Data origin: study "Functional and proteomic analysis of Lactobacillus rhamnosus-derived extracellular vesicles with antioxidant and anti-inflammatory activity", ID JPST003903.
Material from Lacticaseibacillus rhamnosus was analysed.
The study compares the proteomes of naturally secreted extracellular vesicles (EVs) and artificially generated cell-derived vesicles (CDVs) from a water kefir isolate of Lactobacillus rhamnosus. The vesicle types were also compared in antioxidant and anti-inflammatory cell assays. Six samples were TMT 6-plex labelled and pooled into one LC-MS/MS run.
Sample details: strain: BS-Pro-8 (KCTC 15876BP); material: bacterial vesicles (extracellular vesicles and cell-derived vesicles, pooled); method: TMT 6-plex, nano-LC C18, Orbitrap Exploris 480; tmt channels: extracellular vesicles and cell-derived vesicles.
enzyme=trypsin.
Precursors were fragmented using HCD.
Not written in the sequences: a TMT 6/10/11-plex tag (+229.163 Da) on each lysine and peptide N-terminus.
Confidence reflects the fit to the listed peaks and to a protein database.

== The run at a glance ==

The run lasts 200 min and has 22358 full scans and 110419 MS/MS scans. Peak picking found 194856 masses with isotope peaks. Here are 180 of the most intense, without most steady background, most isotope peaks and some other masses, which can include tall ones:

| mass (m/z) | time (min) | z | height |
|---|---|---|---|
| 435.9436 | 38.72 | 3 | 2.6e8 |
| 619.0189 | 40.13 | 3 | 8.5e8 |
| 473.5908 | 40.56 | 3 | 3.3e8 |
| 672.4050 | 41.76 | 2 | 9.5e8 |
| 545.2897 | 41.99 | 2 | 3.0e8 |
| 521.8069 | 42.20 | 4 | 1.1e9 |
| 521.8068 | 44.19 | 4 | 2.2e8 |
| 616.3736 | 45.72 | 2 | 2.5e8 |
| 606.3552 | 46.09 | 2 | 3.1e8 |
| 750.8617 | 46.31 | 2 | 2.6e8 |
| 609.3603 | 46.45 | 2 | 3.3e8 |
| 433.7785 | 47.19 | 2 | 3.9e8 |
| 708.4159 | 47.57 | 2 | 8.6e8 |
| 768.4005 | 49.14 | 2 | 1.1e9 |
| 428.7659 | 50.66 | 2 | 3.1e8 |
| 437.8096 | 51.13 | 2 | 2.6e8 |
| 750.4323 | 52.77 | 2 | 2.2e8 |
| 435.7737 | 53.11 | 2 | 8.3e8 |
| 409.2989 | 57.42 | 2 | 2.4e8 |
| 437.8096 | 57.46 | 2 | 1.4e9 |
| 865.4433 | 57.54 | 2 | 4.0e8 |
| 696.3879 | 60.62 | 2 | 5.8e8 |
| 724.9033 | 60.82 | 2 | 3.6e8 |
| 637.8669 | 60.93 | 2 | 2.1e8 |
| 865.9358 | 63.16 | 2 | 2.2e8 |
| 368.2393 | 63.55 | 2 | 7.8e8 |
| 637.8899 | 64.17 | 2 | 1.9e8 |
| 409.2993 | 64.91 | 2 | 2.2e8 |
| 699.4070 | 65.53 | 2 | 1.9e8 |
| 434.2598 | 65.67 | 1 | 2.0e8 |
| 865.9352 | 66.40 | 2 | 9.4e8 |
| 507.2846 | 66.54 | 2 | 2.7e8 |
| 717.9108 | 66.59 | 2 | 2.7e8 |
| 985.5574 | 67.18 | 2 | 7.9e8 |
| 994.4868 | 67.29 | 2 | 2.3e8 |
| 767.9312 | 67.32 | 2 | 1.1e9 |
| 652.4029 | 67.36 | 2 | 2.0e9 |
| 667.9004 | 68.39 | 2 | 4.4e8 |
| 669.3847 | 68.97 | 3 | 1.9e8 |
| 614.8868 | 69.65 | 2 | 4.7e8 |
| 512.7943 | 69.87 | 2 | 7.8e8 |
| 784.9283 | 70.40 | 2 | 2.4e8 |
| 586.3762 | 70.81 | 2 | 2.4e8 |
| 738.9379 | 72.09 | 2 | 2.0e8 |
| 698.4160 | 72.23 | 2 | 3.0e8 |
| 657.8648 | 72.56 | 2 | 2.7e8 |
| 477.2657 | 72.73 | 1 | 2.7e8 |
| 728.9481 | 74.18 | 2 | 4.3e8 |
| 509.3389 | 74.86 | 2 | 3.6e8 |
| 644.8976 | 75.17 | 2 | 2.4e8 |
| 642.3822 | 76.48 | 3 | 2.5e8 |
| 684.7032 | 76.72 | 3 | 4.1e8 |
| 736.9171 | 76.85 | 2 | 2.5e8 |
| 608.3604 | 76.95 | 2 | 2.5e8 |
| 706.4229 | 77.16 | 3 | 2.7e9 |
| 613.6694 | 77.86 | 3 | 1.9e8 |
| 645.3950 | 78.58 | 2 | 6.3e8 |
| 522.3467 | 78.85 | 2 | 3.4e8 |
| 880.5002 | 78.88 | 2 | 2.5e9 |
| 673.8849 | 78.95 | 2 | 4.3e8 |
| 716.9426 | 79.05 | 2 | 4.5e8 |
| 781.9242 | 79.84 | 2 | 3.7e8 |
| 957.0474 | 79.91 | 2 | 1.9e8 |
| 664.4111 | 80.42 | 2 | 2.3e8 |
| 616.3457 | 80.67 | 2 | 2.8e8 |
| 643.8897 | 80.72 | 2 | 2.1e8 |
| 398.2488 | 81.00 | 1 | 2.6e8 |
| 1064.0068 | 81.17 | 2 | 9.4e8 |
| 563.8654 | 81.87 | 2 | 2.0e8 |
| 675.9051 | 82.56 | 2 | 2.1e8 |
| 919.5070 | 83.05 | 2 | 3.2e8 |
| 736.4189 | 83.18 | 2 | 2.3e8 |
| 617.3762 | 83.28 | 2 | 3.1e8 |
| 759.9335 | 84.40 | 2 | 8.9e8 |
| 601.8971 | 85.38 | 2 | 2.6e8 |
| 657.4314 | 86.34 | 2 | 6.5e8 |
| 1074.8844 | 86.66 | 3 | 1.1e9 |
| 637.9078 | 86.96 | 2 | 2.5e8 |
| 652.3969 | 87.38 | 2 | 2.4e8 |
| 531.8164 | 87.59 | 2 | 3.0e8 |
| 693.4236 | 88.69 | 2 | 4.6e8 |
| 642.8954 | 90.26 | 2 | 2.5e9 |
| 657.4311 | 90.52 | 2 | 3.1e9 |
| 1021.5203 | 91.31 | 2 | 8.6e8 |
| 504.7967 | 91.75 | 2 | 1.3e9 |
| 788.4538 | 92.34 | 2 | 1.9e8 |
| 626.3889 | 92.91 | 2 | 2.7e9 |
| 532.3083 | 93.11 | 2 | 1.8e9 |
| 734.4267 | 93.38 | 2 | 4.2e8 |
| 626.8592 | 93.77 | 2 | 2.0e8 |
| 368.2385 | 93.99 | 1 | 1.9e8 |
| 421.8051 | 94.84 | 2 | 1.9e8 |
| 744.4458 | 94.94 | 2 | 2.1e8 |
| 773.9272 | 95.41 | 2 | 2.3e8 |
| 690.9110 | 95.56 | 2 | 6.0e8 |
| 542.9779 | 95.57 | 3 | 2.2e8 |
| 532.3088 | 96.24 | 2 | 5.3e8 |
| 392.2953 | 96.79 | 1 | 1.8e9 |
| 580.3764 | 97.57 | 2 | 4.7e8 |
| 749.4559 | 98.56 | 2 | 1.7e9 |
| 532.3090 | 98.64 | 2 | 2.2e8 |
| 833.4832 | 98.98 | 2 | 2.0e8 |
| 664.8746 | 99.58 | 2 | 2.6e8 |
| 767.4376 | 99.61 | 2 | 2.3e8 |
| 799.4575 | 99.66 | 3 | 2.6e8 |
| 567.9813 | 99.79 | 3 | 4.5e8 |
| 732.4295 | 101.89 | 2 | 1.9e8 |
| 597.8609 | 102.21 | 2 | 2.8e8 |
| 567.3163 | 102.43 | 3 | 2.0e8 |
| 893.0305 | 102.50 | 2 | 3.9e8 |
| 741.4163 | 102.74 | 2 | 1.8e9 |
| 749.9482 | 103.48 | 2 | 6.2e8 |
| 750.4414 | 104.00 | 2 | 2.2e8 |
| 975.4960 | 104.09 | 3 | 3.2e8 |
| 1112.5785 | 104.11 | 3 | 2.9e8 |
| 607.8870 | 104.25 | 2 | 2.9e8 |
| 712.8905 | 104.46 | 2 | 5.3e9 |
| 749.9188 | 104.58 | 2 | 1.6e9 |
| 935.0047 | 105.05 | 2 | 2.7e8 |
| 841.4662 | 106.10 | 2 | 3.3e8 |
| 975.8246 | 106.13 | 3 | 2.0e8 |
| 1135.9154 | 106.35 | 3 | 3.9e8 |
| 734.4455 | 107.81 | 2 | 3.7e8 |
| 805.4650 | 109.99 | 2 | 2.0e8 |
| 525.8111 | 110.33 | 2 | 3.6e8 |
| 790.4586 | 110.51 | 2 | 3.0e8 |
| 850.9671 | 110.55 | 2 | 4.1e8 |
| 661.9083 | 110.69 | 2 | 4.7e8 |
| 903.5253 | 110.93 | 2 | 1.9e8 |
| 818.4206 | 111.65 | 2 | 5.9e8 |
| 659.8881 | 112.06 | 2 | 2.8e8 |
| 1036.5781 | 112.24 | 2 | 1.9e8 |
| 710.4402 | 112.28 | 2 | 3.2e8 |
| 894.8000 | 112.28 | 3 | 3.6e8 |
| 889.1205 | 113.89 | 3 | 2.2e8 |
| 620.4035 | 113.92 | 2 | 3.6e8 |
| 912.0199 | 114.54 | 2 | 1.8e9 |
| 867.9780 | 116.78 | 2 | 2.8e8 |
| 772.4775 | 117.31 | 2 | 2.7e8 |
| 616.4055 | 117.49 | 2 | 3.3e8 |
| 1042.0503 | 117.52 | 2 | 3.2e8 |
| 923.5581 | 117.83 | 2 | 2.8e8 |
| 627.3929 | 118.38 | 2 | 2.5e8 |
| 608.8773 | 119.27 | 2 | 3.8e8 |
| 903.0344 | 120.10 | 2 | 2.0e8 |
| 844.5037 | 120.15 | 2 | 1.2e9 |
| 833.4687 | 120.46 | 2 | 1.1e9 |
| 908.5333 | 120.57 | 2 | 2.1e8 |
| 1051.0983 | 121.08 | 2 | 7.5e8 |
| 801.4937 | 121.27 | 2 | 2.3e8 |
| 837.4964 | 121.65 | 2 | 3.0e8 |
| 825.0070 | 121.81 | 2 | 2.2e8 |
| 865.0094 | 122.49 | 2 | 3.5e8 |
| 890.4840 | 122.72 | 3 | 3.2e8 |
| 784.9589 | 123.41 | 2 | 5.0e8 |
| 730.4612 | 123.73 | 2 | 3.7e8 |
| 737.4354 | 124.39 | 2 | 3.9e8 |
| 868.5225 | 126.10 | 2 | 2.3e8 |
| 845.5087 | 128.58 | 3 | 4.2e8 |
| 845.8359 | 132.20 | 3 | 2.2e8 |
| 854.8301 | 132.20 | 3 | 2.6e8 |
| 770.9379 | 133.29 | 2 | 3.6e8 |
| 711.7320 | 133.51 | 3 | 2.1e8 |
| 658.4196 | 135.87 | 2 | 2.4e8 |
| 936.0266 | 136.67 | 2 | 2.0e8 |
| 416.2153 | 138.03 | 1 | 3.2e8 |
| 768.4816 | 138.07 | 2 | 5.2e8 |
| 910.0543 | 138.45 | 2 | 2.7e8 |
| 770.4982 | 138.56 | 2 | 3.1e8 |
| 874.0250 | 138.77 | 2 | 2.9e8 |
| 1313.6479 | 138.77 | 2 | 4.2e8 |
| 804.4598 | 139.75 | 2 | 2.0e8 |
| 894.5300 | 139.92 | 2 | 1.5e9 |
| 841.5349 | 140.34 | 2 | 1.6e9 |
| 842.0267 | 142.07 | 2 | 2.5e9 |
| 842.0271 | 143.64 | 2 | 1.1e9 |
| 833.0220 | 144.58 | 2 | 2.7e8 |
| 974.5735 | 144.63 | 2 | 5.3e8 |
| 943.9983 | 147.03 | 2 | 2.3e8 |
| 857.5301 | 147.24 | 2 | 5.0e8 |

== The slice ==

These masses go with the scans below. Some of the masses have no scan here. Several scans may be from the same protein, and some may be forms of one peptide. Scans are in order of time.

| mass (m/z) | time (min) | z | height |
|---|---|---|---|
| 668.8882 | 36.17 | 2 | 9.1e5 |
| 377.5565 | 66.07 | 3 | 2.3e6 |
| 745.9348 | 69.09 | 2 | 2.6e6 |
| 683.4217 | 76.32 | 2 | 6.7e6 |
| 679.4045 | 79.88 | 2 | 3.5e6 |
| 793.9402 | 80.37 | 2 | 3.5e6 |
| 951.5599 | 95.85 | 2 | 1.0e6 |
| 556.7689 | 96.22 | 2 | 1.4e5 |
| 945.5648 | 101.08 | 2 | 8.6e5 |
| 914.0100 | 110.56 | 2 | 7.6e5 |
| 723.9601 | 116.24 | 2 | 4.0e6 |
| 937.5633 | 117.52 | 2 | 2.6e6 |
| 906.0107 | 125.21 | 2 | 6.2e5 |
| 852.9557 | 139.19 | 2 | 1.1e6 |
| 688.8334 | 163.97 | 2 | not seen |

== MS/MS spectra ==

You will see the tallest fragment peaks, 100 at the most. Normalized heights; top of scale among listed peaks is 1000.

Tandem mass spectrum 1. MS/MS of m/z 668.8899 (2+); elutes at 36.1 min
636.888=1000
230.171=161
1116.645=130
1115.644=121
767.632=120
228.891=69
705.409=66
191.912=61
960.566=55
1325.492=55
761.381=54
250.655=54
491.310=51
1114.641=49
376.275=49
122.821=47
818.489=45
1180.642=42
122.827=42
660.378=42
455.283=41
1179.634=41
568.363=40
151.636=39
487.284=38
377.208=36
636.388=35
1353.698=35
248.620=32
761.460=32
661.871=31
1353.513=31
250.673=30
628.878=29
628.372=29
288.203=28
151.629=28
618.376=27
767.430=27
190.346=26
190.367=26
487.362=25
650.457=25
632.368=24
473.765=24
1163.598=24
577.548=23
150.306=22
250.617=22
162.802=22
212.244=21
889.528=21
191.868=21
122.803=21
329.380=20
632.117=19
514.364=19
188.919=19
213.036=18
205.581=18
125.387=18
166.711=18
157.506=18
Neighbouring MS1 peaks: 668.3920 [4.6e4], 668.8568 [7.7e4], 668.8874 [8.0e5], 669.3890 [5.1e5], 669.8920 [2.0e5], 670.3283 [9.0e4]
Fragment assignments:
376.275 y1+ +K
618.376 y3+ +NQ
705.409 y4+ +S
818.489 y5+ +I
889.528 y6+ +A
960.566 y7+ +A
377.208 b1+ +M[Oxidation]
632.368 b4+ +AAI
455.283 b3-CH4SO+
568.363 b4-CH4SO+
636.888 parent-CH4SO++
660.378 parent-NH3++
230.171 intact tag
Candidate: M[Oxidation]AAISNQK (very likely)
Protein: protein acetyllysine N-acetyltransferase (CYJ91_10760, A0AAP8LVD5)

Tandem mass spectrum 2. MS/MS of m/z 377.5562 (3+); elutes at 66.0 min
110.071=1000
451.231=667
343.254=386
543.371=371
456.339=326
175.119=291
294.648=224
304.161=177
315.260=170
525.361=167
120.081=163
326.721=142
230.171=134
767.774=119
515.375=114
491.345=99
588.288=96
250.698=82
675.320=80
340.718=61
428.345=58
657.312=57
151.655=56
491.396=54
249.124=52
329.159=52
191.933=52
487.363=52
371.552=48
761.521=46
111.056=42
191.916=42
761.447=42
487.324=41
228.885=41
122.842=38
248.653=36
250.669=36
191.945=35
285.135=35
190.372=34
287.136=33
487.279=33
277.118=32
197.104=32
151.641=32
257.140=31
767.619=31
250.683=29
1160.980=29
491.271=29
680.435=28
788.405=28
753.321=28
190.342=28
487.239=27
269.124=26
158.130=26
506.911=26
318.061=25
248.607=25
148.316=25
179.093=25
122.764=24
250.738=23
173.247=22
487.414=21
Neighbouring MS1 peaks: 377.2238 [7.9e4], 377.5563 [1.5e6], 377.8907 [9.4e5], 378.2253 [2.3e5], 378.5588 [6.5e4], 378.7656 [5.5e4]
Fragment assignments:
175.119 y1+ +R
304.161 y2+ +E
451.231 y3+ +F
588.288 y4+ +H
294.648 y4++
675.320 y5+ +S
788.405 y6+ +L
343.254 b1+ +L
456.339 b2+ +L
543.371 b3+ +S
680.435 b4+ +H
340.718 b4++
287.136 y2-NH3+
657.312 y5-H2O+
329.159 y5-H2O++
525.361 b3-H2O+
315.260 a1+
428.345 a2+
515.375 a3+
371.552 parent-H2O+++
249.124 internal FE-CO
257.140 internal HF-CO
277.118 internal FE
285.135 internal HF
110.071 immonium H
120.081 immonium F
230.171 intact tag
Candidate: LLSHFER (near certain)
Protein: ABC transporter substrate-binding protein/permease (HWN39_01465, A0A7Y7QEZ7)

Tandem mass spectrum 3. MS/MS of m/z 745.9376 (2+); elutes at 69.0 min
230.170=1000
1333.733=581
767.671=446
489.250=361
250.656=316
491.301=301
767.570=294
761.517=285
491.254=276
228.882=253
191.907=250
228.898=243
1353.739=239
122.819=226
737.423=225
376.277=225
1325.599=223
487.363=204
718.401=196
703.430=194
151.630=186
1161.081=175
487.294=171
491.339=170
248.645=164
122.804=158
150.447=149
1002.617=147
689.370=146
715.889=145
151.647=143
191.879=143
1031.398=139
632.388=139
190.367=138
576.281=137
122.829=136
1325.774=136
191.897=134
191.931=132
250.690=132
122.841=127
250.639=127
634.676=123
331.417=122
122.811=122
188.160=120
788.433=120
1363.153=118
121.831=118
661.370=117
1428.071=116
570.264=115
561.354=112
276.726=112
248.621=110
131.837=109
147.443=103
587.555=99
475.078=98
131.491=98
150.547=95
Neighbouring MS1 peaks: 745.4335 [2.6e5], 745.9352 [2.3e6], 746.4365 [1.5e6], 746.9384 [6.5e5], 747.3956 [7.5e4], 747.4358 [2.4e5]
Fragment assignments:
376.277 y1+ +K
561.354 y3+ +AN
632.388 y4+ +A
703.430 y5+ +A
1002.617 y8+ +SLV
489.250 b3+ +GSD
576.281 b4+ +S
689.370 b5+ +L
788.433 b6+ +V
661.370 a5+
737.423 parent-NH3++
230.170 intact tag
Candidate: GSDSLVAAANK (near certain)
Protein: ABC transporter substrate-binding protein/permease (HWN39_01465, A0A7Y7QEZ7)

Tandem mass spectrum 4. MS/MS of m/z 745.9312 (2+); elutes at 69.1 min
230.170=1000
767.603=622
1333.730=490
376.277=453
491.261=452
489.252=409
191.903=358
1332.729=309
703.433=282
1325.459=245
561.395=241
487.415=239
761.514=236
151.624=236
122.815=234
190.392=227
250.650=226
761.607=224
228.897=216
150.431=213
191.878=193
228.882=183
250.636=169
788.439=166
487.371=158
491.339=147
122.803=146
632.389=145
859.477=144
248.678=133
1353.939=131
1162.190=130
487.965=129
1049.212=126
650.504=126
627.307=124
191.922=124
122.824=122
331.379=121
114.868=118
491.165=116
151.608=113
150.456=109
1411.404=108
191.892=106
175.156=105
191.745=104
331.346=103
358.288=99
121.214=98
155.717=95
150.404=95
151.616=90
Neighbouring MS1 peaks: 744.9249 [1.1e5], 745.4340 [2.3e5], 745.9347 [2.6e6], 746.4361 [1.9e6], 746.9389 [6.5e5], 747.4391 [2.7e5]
The same precursor as scan 3 and at about the same time. Shared peaks include that scan's b3+, b6+, y1+, y4+ and y5+.
Fragment assignments:
376.277 y1+ +K
632.389 y4+ +AAN
703.433 y5+ +A
489.252 b3+ +GSD
788.439 b6+ +SLV
859.477 b7+ +A
230.170 intact tag
Candidate: GSDSLVAAANK (very likely)
Protein: ABC transporter substrate-binding protein/permease (HWN39_01465, A0A7Y7QEZ7)

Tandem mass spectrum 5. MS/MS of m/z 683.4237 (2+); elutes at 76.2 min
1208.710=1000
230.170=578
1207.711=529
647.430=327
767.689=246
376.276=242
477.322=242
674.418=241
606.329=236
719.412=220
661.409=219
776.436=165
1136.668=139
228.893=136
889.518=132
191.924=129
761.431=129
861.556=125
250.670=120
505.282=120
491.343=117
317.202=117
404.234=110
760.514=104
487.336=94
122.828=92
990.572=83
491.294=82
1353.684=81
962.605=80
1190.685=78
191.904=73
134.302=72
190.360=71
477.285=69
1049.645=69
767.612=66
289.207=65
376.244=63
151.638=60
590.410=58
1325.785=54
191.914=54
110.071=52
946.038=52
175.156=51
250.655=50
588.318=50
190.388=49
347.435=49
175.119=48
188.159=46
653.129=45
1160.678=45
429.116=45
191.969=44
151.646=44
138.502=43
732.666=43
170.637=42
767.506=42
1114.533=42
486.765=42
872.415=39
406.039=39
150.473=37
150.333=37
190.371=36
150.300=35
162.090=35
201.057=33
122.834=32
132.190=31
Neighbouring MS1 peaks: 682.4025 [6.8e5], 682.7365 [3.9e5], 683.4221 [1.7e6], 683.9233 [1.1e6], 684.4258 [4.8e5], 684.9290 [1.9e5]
Fragment assignments:
376.276 y1+ +K
477.322 y2+ +T
590.410 y3+ +L
647.430 y4+ +G
760.514 y5+ +L
861.556 y6+ +T
962.605 y7+ +T
1049.645 y8+ +S
317.202 b1+ +S
404.234 b2+ +S
505.282 b3+ +T
606.329 b4+ +T
719.412 b5+ +L
776.436 b6+ +G
889.518 b7+ +L
990.572 b8+ +T
588.318 b4-H2O+
289.207 a1+
376.244 a2+
477.285 a3+
674.418 parent-H2O++
230.170 intact tag
Candidate: SSTTLGLTK (near certain)
Protein: ABC transporter substrate-binding protein/permease (HWN39_01465, A0A7Y7QEZ7)

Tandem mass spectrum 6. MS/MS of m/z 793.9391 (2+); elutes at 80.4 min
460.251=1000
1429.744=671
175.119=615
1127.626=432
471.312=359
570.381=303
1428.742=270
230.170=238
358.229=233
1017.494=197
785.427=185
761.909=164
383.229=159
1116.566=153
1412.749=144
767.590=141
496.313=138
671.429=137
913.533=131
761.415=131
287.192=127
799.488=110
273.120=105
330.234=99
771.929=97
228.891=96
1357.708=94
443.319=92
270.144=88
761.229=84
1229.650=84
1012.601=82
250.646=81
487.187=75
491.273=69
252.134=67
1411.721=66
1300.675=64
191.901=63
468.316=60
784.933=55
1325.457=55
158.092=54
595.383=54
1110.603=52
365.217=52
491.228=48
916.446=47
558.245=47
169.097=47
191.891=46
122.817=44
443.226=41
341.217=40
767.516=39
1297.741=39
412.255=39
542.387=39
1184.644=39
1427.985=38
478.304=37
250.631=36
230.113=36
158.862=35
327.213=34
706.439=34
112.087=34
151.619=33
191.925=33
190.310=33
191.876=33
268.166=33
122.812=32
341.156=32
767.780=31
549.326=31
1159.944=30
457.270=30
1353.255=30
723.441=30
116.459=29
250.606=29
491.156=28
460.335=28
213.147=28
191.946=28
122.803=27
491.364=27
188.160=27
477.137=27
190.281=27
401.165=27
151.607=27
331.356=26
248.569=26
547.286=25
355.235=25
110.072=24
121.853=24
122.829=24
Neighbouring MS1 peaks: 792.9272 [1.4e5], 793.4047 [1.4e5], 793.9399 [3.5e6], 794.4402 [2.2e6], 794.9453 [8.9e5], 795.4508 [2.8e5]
Fragment assignments:
175.119 y1+ +R
460.251 y4+ +GLD
916.446 y8+
1017.494 y9+ +T
1116.566 y10+ +V
1229.650 y11+ +I
1300.675 y12+ +A
287.192 b1+ +G
358.229 b2+ +A
471.312 b3+ +I
570.381 b4+ +V
671.429 b5+ +T
799.488 b6+ +Q
913.533 b7+ +N
1012.601 b8+ +V
1127.626 b9+ +D
1184.644 b10+ +G
1297.741 b11+ +L
1412.749 b12+ +D
158.092 y1-NH3+
273.120 y2-NH3+
443.226 y4-NH3+
1110.603 b9-NH3+
330.234 a2+
443.319 a3+
542.387 a4+
784.933 parent-H2O++
785.427 parent-NH3++
230.113 internal TQ
401.165 internal DGLD
112.087 immonium R-NH3
230.170 intact tag
Candidate: GAIVTQNVDGLDR (near certain)
Protein: protein acetyllysine N-acetyltransferase (CYJ91_10760, A0AAP8LVD5)

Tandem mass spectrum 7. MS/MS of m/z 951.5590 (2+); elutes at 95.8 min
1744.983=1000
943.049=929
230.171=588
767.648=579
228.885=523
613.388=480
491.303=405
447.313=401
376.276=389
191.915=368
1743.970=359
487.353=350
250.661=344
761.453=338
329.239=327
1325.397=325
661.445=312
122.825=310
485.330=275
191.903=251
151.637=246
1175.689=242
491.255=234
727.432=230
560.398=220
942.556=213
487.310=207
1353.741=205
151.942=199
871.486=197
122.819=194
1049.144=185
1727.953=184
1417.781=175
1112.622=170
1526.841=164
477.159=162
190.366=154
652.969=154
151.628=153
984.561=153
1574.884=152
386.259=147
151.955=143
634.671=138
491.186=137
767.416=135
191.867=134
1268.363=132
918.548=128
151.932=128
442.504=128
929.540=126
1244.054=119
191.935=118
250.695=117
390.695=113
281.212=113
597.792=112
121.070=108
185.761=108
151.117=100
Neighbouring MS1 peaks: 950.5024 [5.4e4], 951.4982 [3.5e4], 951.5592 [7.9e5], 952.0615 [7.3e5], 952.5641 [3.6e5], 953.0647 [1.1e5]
Fragment assignments:
376.276 y1+ +K
447.313 y2+ +A
560.398 y3+ +L
661.445 y4+ +T
918.548 y6+ +QE
1175.689 y9+ +GSL
1417.781 y11+ +QN
329.239 b1+ +V
386.259 b2+ +G
485.330 b3+ +V
613.388 b4+ +Q
727.432 b5+ +N
871.486 b7+ +GS
984.561 b8+ +L
1112.622 b9+ +Q
1526.841 b13+
942.556 parent-H2O++
943.049 parent-NH3++
230.171 intact tag
Candidate: VGVQNGSLQETLAK (near certain)
Protein: ABC transporter substrate-binding protein/permease (HWN39_01465, A0A7Y7QEZ7)

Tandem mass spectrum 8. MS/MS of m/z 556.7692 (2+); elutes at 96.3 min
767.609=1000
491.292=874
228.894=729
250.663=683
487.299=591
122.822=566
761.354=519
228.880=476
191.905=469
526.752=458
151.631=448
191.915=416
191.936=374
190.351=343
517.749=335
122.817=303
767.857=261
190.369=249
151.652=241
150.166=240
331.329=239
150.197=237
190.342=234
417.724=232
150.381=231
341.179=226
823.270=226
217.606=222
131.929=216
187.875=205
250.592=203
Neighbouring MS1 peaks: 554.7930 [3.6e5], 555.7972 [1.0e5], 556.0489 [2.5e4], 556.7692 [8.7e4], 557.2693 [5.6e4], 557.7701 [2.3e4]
Fragment assignments: -
Candidate: no reliable match

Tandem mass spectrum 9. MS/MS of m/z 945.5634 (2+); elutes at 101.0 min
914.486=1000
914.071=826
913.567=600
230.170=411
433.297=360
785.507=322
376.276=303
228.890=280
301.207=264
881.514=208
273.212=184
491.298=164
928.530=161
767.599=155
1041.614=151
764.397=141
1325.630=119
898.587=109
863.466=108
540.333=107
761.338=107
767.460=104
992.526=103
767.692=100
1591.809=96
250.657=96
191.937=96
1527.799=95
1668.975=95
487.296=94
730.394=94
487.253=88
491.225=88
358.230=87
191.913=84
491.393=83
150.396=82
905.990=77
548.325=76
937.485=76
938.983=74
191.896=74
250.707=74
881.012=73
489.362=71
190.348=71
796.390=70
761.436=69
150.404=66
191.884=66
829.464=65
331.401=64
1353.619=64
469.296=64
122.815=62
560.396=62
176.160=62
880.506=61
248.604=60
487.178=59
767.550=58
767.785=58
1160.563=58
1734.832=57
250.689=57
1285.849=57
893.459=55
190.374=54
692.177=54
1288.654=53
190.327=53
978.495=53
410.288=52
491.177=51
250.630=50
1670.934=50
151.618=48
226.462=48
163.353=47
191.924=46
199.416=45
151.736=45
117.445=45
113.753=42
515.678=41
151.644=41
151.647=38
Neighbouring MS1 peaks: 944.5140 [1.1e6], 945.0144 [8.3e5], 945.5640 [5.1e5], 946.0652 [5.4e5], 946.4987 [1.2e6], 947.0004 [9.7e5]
Fragment assignments:
376.276 y1+ +K
489.362 y2+ +I
560.396 y3+ +A
785.507 y5+ +PQ
898.587 y6+ +L
358.230 b1+ +Q
893.459 b6+
992.526 b7+ +V
730.394 b5-CH4SO+
829.464 b6-CH4SO+
928.530 b7-CH4SO+
1041.614 b8-CH4SO+
230.170 intact tag
Candidate: QTM[Oxidation]TSVVLPQAIK (very likely)
Protein: ABC transporter substrate-binding protein/permease (HWN39_01465, A0A7Y7QEZ7)

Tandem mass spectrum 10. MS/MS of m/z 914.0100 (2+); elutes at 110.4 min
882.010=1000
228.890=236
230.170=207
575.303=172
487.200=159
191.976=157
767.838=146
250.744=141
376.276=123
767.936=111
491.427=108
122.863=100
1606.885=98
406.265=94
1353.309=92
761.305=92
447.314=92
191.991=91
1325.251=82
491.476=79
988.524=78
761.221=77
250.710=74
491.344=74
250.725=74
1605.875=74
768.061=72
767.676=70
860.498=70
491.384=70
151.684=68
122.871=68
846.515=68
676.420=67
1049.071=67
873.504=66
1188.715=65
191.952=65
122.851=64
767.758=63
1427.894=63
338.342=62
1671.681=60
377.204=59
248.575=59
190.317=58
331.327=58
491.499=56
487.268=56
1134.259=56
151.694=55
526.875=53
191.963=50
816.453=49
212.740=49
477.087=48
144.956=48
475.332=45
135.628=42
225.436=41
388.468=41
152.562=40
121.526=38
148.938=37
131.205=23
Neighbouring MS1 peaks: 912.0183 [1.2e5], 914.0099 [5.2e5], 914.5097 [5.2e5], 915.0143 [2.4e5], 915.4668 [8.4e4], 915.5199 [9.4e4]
Fragment assignments:
376.276 y1+ +K
447.314 y2+ +A
676.420 y4+ +TQ
846.515 y6+ +AV
1188.715 y9+ +LQT
377.204 b1+ +M[Oxidation]
575.303 b3-CH4SO+
988.524 b7-CH4SO+
882.010 parent-CH4SO++
230.170 intact tag
Candidate: M[Oxidation]FDLQTAVTQAK (very likely)
Protein: protein acetyllysine N-acetyltransferase (CYJ91_10760, A0AAP8LVD5)

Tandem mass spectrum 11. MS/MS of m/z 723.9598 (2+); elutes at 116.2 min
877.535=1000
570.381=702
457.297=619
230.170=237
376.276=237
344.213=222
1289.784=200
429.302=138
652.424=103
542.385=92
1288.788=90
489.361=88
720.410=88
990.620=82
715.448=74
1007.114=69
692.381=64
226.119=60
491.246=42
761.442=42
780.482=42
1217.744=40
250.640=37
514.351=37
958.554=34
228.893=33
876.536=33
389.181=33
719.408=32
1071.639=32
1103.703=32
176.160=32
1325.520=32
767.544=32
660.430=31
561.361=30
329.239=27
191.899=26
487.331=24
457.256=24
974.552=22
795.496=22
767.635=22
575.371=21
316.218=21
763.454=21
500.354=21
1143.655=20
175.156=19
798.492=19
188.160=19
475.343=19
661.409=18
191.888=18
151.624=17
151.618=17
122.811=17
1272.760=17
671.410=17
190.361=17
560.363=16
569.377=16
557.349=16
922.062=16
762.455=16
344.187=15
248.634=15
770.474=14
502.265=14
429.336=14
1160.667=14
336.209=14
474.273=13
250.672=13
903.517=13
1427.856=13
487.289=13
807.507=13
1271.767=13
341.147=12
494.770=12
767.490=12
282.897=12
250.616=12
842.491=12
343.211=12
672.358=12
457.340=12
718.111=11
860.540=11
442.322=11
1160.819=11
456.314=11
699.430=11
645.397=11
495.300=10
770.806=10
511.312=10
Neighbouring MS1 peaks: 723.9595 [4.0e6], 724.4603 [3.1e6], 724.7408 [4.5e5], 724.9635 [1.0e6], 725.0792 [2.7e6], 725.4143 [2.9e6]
Fragment assignments:
376.276 y1+ +K
489.361 y2+ +L
652.424 y3+ +Y
780.482 y4+ +Q
877.535 y5+ +P
990.620 y6+ +I
1103.703 y7+ +L
344.213 b1+ +N
457.297 b2+ +L
570.381 b3+ +I
795.496 b5+ +PQ
958.554 b6+ +Y
1071.639 b7+ +L
763.454 y4-NH3+
316.218 a1+
429.302 a2+
542.385 a3+
715.448 parent-NH3++
226.119 internal PQ
389.181 internal PQY
502.265 internal IPQY
230.170 intact tag
Candidate: NLIPQYLK (near certain)
Protein: ABC transporter substrate-binding protein/permease (HWN39_01465, A0A7Y7QEZ7)
Probable co-eluting peptide: VLDLKPGESVVAQK (3+, m/z 724.12): b2+ 442.322, b3+ 557.349, y3+ 575.371, y6+ 860.540, y9+ 1143.655

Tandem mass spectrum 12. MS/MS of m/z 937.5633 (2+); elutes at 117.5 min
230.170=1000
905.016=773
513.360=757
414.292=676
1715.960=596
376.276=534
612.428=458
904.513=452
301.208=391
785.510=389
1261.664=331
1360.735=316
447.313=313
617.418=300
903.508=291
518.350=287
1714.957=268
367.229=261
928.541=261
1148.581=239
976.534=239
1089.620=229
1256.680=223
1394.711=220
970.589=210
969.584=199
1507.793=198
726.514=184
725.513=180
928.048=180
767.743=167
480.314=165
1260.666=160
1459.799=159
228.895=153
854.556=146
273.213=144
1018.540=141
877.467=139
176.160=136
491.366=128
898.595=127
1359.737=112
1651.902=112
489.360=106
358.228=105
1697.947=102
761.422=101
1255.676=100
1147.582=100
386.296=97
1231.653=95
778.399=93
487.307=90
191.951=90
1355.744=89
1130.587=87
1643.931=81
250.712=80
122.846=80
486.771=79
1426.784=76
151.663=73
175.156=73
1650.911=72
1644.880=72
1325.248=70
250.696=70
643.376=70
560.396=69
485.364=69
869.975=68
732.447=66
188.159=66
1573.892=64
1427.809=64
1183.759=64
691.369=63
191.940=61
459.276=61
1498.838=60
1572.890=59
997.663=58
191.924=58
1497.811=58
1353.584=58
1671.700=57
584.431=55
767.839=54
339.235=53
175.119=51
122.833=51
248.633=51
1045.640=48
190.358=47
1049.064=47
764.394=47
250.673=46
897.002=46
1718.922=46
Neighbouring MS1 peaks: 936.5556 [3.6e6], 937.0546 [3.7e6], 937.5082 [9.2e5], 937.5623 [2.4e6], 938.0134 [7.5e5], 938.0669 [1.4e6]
Compared with scan 9, this peptide measures about 16.00 Da lighter. The peaks in common include that scan's b1+, y1+, y2+, y3+, y5+ and y6+. Shifted by that mass: that scan's b6+ to 877.467, b7+ to 976.534.
Fragment assignments:
376.276 y1+ +K
489.360 y2+ +I
560.396 y3+ +A
785.510 y5+ +PQ
898.595 y6+ +L
997.663 y7+ +V
1183.759 y9+ +SV
358.228 b1+ +Q
459.276 b2+ +T
691.369 b4+ +MT
778.399 b5+ +S
877.467 b6+ +V
976.534 b7+ +V
1089.620 b8+ +L
1498.838 b12+
230.170 intact tag
Candidate: QTMTSVVLPQAIK (near certain)
Protein: ABC transporter substrate-binding protein/permease (HWN39_01465, A0A7Y7QEZ7)

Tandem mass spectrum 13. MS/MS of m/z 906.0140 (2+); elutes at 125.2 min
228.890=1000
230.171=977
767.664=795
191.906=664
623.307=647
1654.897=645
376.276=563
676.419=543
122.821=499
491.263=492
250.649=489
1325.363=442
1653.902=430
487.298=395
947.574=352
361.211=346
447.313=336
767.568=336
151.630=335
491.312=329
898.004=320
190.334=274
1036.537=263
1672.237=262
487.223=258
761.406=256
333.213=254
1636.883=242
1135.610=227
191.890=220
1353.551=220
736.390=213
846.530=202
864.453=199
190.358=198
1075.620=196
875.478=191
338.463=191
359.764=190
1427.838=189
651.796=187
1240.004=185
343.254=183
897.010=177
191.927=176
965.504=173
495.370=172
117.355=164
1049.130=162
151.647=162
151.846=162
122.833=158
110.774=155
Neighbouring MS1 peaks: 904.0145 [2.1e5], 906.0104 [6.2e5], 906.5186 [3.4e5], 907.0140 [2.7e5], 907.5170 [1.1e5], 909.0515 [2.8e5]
Against scan 10, this peptide measures about 15.99 Da lighter. Shared peaks include scan 10's y1+, y2+, y4+ and y6+. Moved by the same mass: scan 10's b1+ to 361.211.
Fragment assignments:
376.276 y1+ +K
447.313 y2+ +A
676.419 y4+ +TQ
846.530 y6+ +AV
947.574 y7+ +T
1075.620 y8+ +Q
361.211 b1+ +M
623.307 b3+ +FD
736.390 b4+ +L
864.453 b5+ +Q
965.504 b6+ +T
1036.537 b7+ +A
1135.610 b8+ +V
333.213 a1+
897.010 parent-H2O++
230.171 intact tag
Candidate: MFDLQTAVTQAK (near certain)
Protein: protein acetyllysine N-acetyltransferase (CYJ91_10760, A0AAP8LVD5)

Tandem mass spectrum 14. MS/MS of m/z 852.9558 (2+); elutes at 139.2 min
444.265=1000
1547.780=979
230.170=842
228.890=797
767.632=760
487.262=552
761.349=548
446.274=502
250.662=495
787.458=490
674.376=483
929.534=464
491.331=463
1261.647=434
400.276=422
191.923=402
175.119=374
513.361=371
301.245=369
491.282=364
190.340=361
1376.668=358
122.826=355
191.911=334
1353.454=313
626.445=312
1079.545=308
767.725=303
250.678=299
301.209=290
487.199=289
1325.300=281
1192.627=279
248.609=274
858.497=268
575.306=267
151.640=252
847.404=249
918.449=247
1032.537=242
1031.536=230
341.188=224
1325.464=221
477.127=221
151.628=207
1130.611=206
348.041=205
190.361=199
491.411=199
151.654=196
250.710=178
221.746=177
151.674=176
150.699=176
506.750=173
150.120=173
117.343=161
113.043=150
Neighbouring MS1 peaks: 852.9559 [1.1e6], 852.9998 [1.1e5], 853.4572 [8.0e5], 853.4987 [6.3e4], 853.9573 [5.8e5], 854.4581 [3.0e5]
Fragment assignments:
175.119 y1+ +R
847.404 y8+
918.449 y9+ +A
1031.536 y10+ +L
1130.611 y11+ +V
1261.647 y12+ +M
1376.668 y13+ +D
444.265 b2+ +VD
575.306 b3+ +M
674.376 b4+ +V
787.458 b5+ +L
858.497 b6+ +A
929.534 b7+ +A
301.245 a1+
230.170 intact tag
1032.537 y10+ iso1
Candidate: VDMVLAAMSPTNAR (near certain)
Protein: ABC transporter substrate-binding protein/permease (HWN39_01465, A0A7Y7QEZ7)

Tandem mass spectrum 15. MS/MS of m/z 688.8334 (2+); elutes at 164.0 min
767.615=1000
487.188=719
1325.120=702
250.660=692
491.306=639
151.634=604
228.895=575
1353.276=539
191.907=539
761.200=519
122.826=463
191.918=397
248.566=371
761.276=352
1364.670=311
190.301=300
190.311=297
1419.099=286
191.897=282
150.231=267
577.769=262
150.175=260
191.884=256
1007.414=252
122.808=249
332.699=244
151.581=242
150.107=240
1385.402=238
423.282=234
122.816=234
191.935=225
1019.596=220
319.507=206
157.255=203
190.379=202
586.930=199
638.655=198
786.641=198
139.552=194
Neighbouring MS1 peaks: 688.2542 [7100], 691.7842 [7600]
Fragment assignments: -
Candidate: none found

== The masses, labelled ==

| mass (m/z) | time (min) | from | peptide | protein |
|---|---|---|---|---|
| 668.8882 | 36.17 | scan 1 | M[Oxidation]AAISNQK | protein acetyllysine N-acetyltransferase (A0AAP8LVD5) |
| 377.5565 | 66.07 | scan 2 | LLSHFER | ABC transporter substrate-binding protein/permease (A0A7Y7QEZ7) |
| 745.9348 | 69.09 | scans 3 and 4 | GSDSLVAAANK | ABC transporter substrate-binding protein/permease (A0A7Y7QEZ7) |
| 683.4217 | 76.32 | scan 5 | SSTTLGLTK | ABC transporter substrate-binding protein/permease (A0A7Y7QEZ7) |
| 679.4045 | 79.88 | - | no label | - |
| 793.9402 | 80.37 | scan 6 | GAIVTQNVDGLDR | protein acetyllysine N-acetyltransferase (A0AAP8LVD5) |
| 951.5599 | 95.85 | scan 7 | VGVQNGSLQETLAK | ABC transporter substrate-binding protein/permease (A0A7Y7QEZ7) |
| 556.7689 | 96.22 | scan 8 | no label | - |
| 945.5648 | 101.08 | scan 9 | QTM[Oxidation]TSVVLPQAIK | ABC transporter substrate-binding protein/permease (A0A7Y7QEZ7) |
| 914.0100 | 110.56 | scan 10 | M[Oxidation]FDLQTAVTQAK | protein acetyllysine N-acetyltransferase (A0AAP8LVD5) |
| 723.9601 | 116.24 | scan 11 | NLIPQYLK | ABC transporter substrate-binding protein/permease (A0A7Y7QEZ7) |
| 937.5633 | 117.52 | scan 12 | QTMTSVVLPQAIK | ABC transporter substrate-binding protein/permease (A0A7Y7QEZ7) |
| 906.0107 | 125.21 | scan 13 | MFDLQTAVTQAK | protein acetyllysine N-acetyltransferase (A0AAP8LVD5) |
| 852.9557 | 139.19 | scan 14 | VDMVLAAMSPTNAR | ABC transporter substrate-binding protein/permease (A0A7Y7QEZ7) |
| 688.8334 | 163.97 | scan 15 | no label | - |

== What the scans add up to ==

- Scans 1, 6, 10 and 13: 3 peptides of protein acetyllysine N-acetyltransferase (CYJ91_10760, A0AAP8LVD5). These scans cover residues 1-12 and 82-102 of its 230 residues.
- Scans 2, 3, 4, 5, 7, 9, 11, 12 and 14: 7 peptides of ABC transporter substrate-binding protein/permease (HWN39_01465, A0A7Y7QEZ7). These scans cover residues 102-115, 153-166, 171-179, 235-245, 254-261, 398-410 and 473-479 of its 485 residues.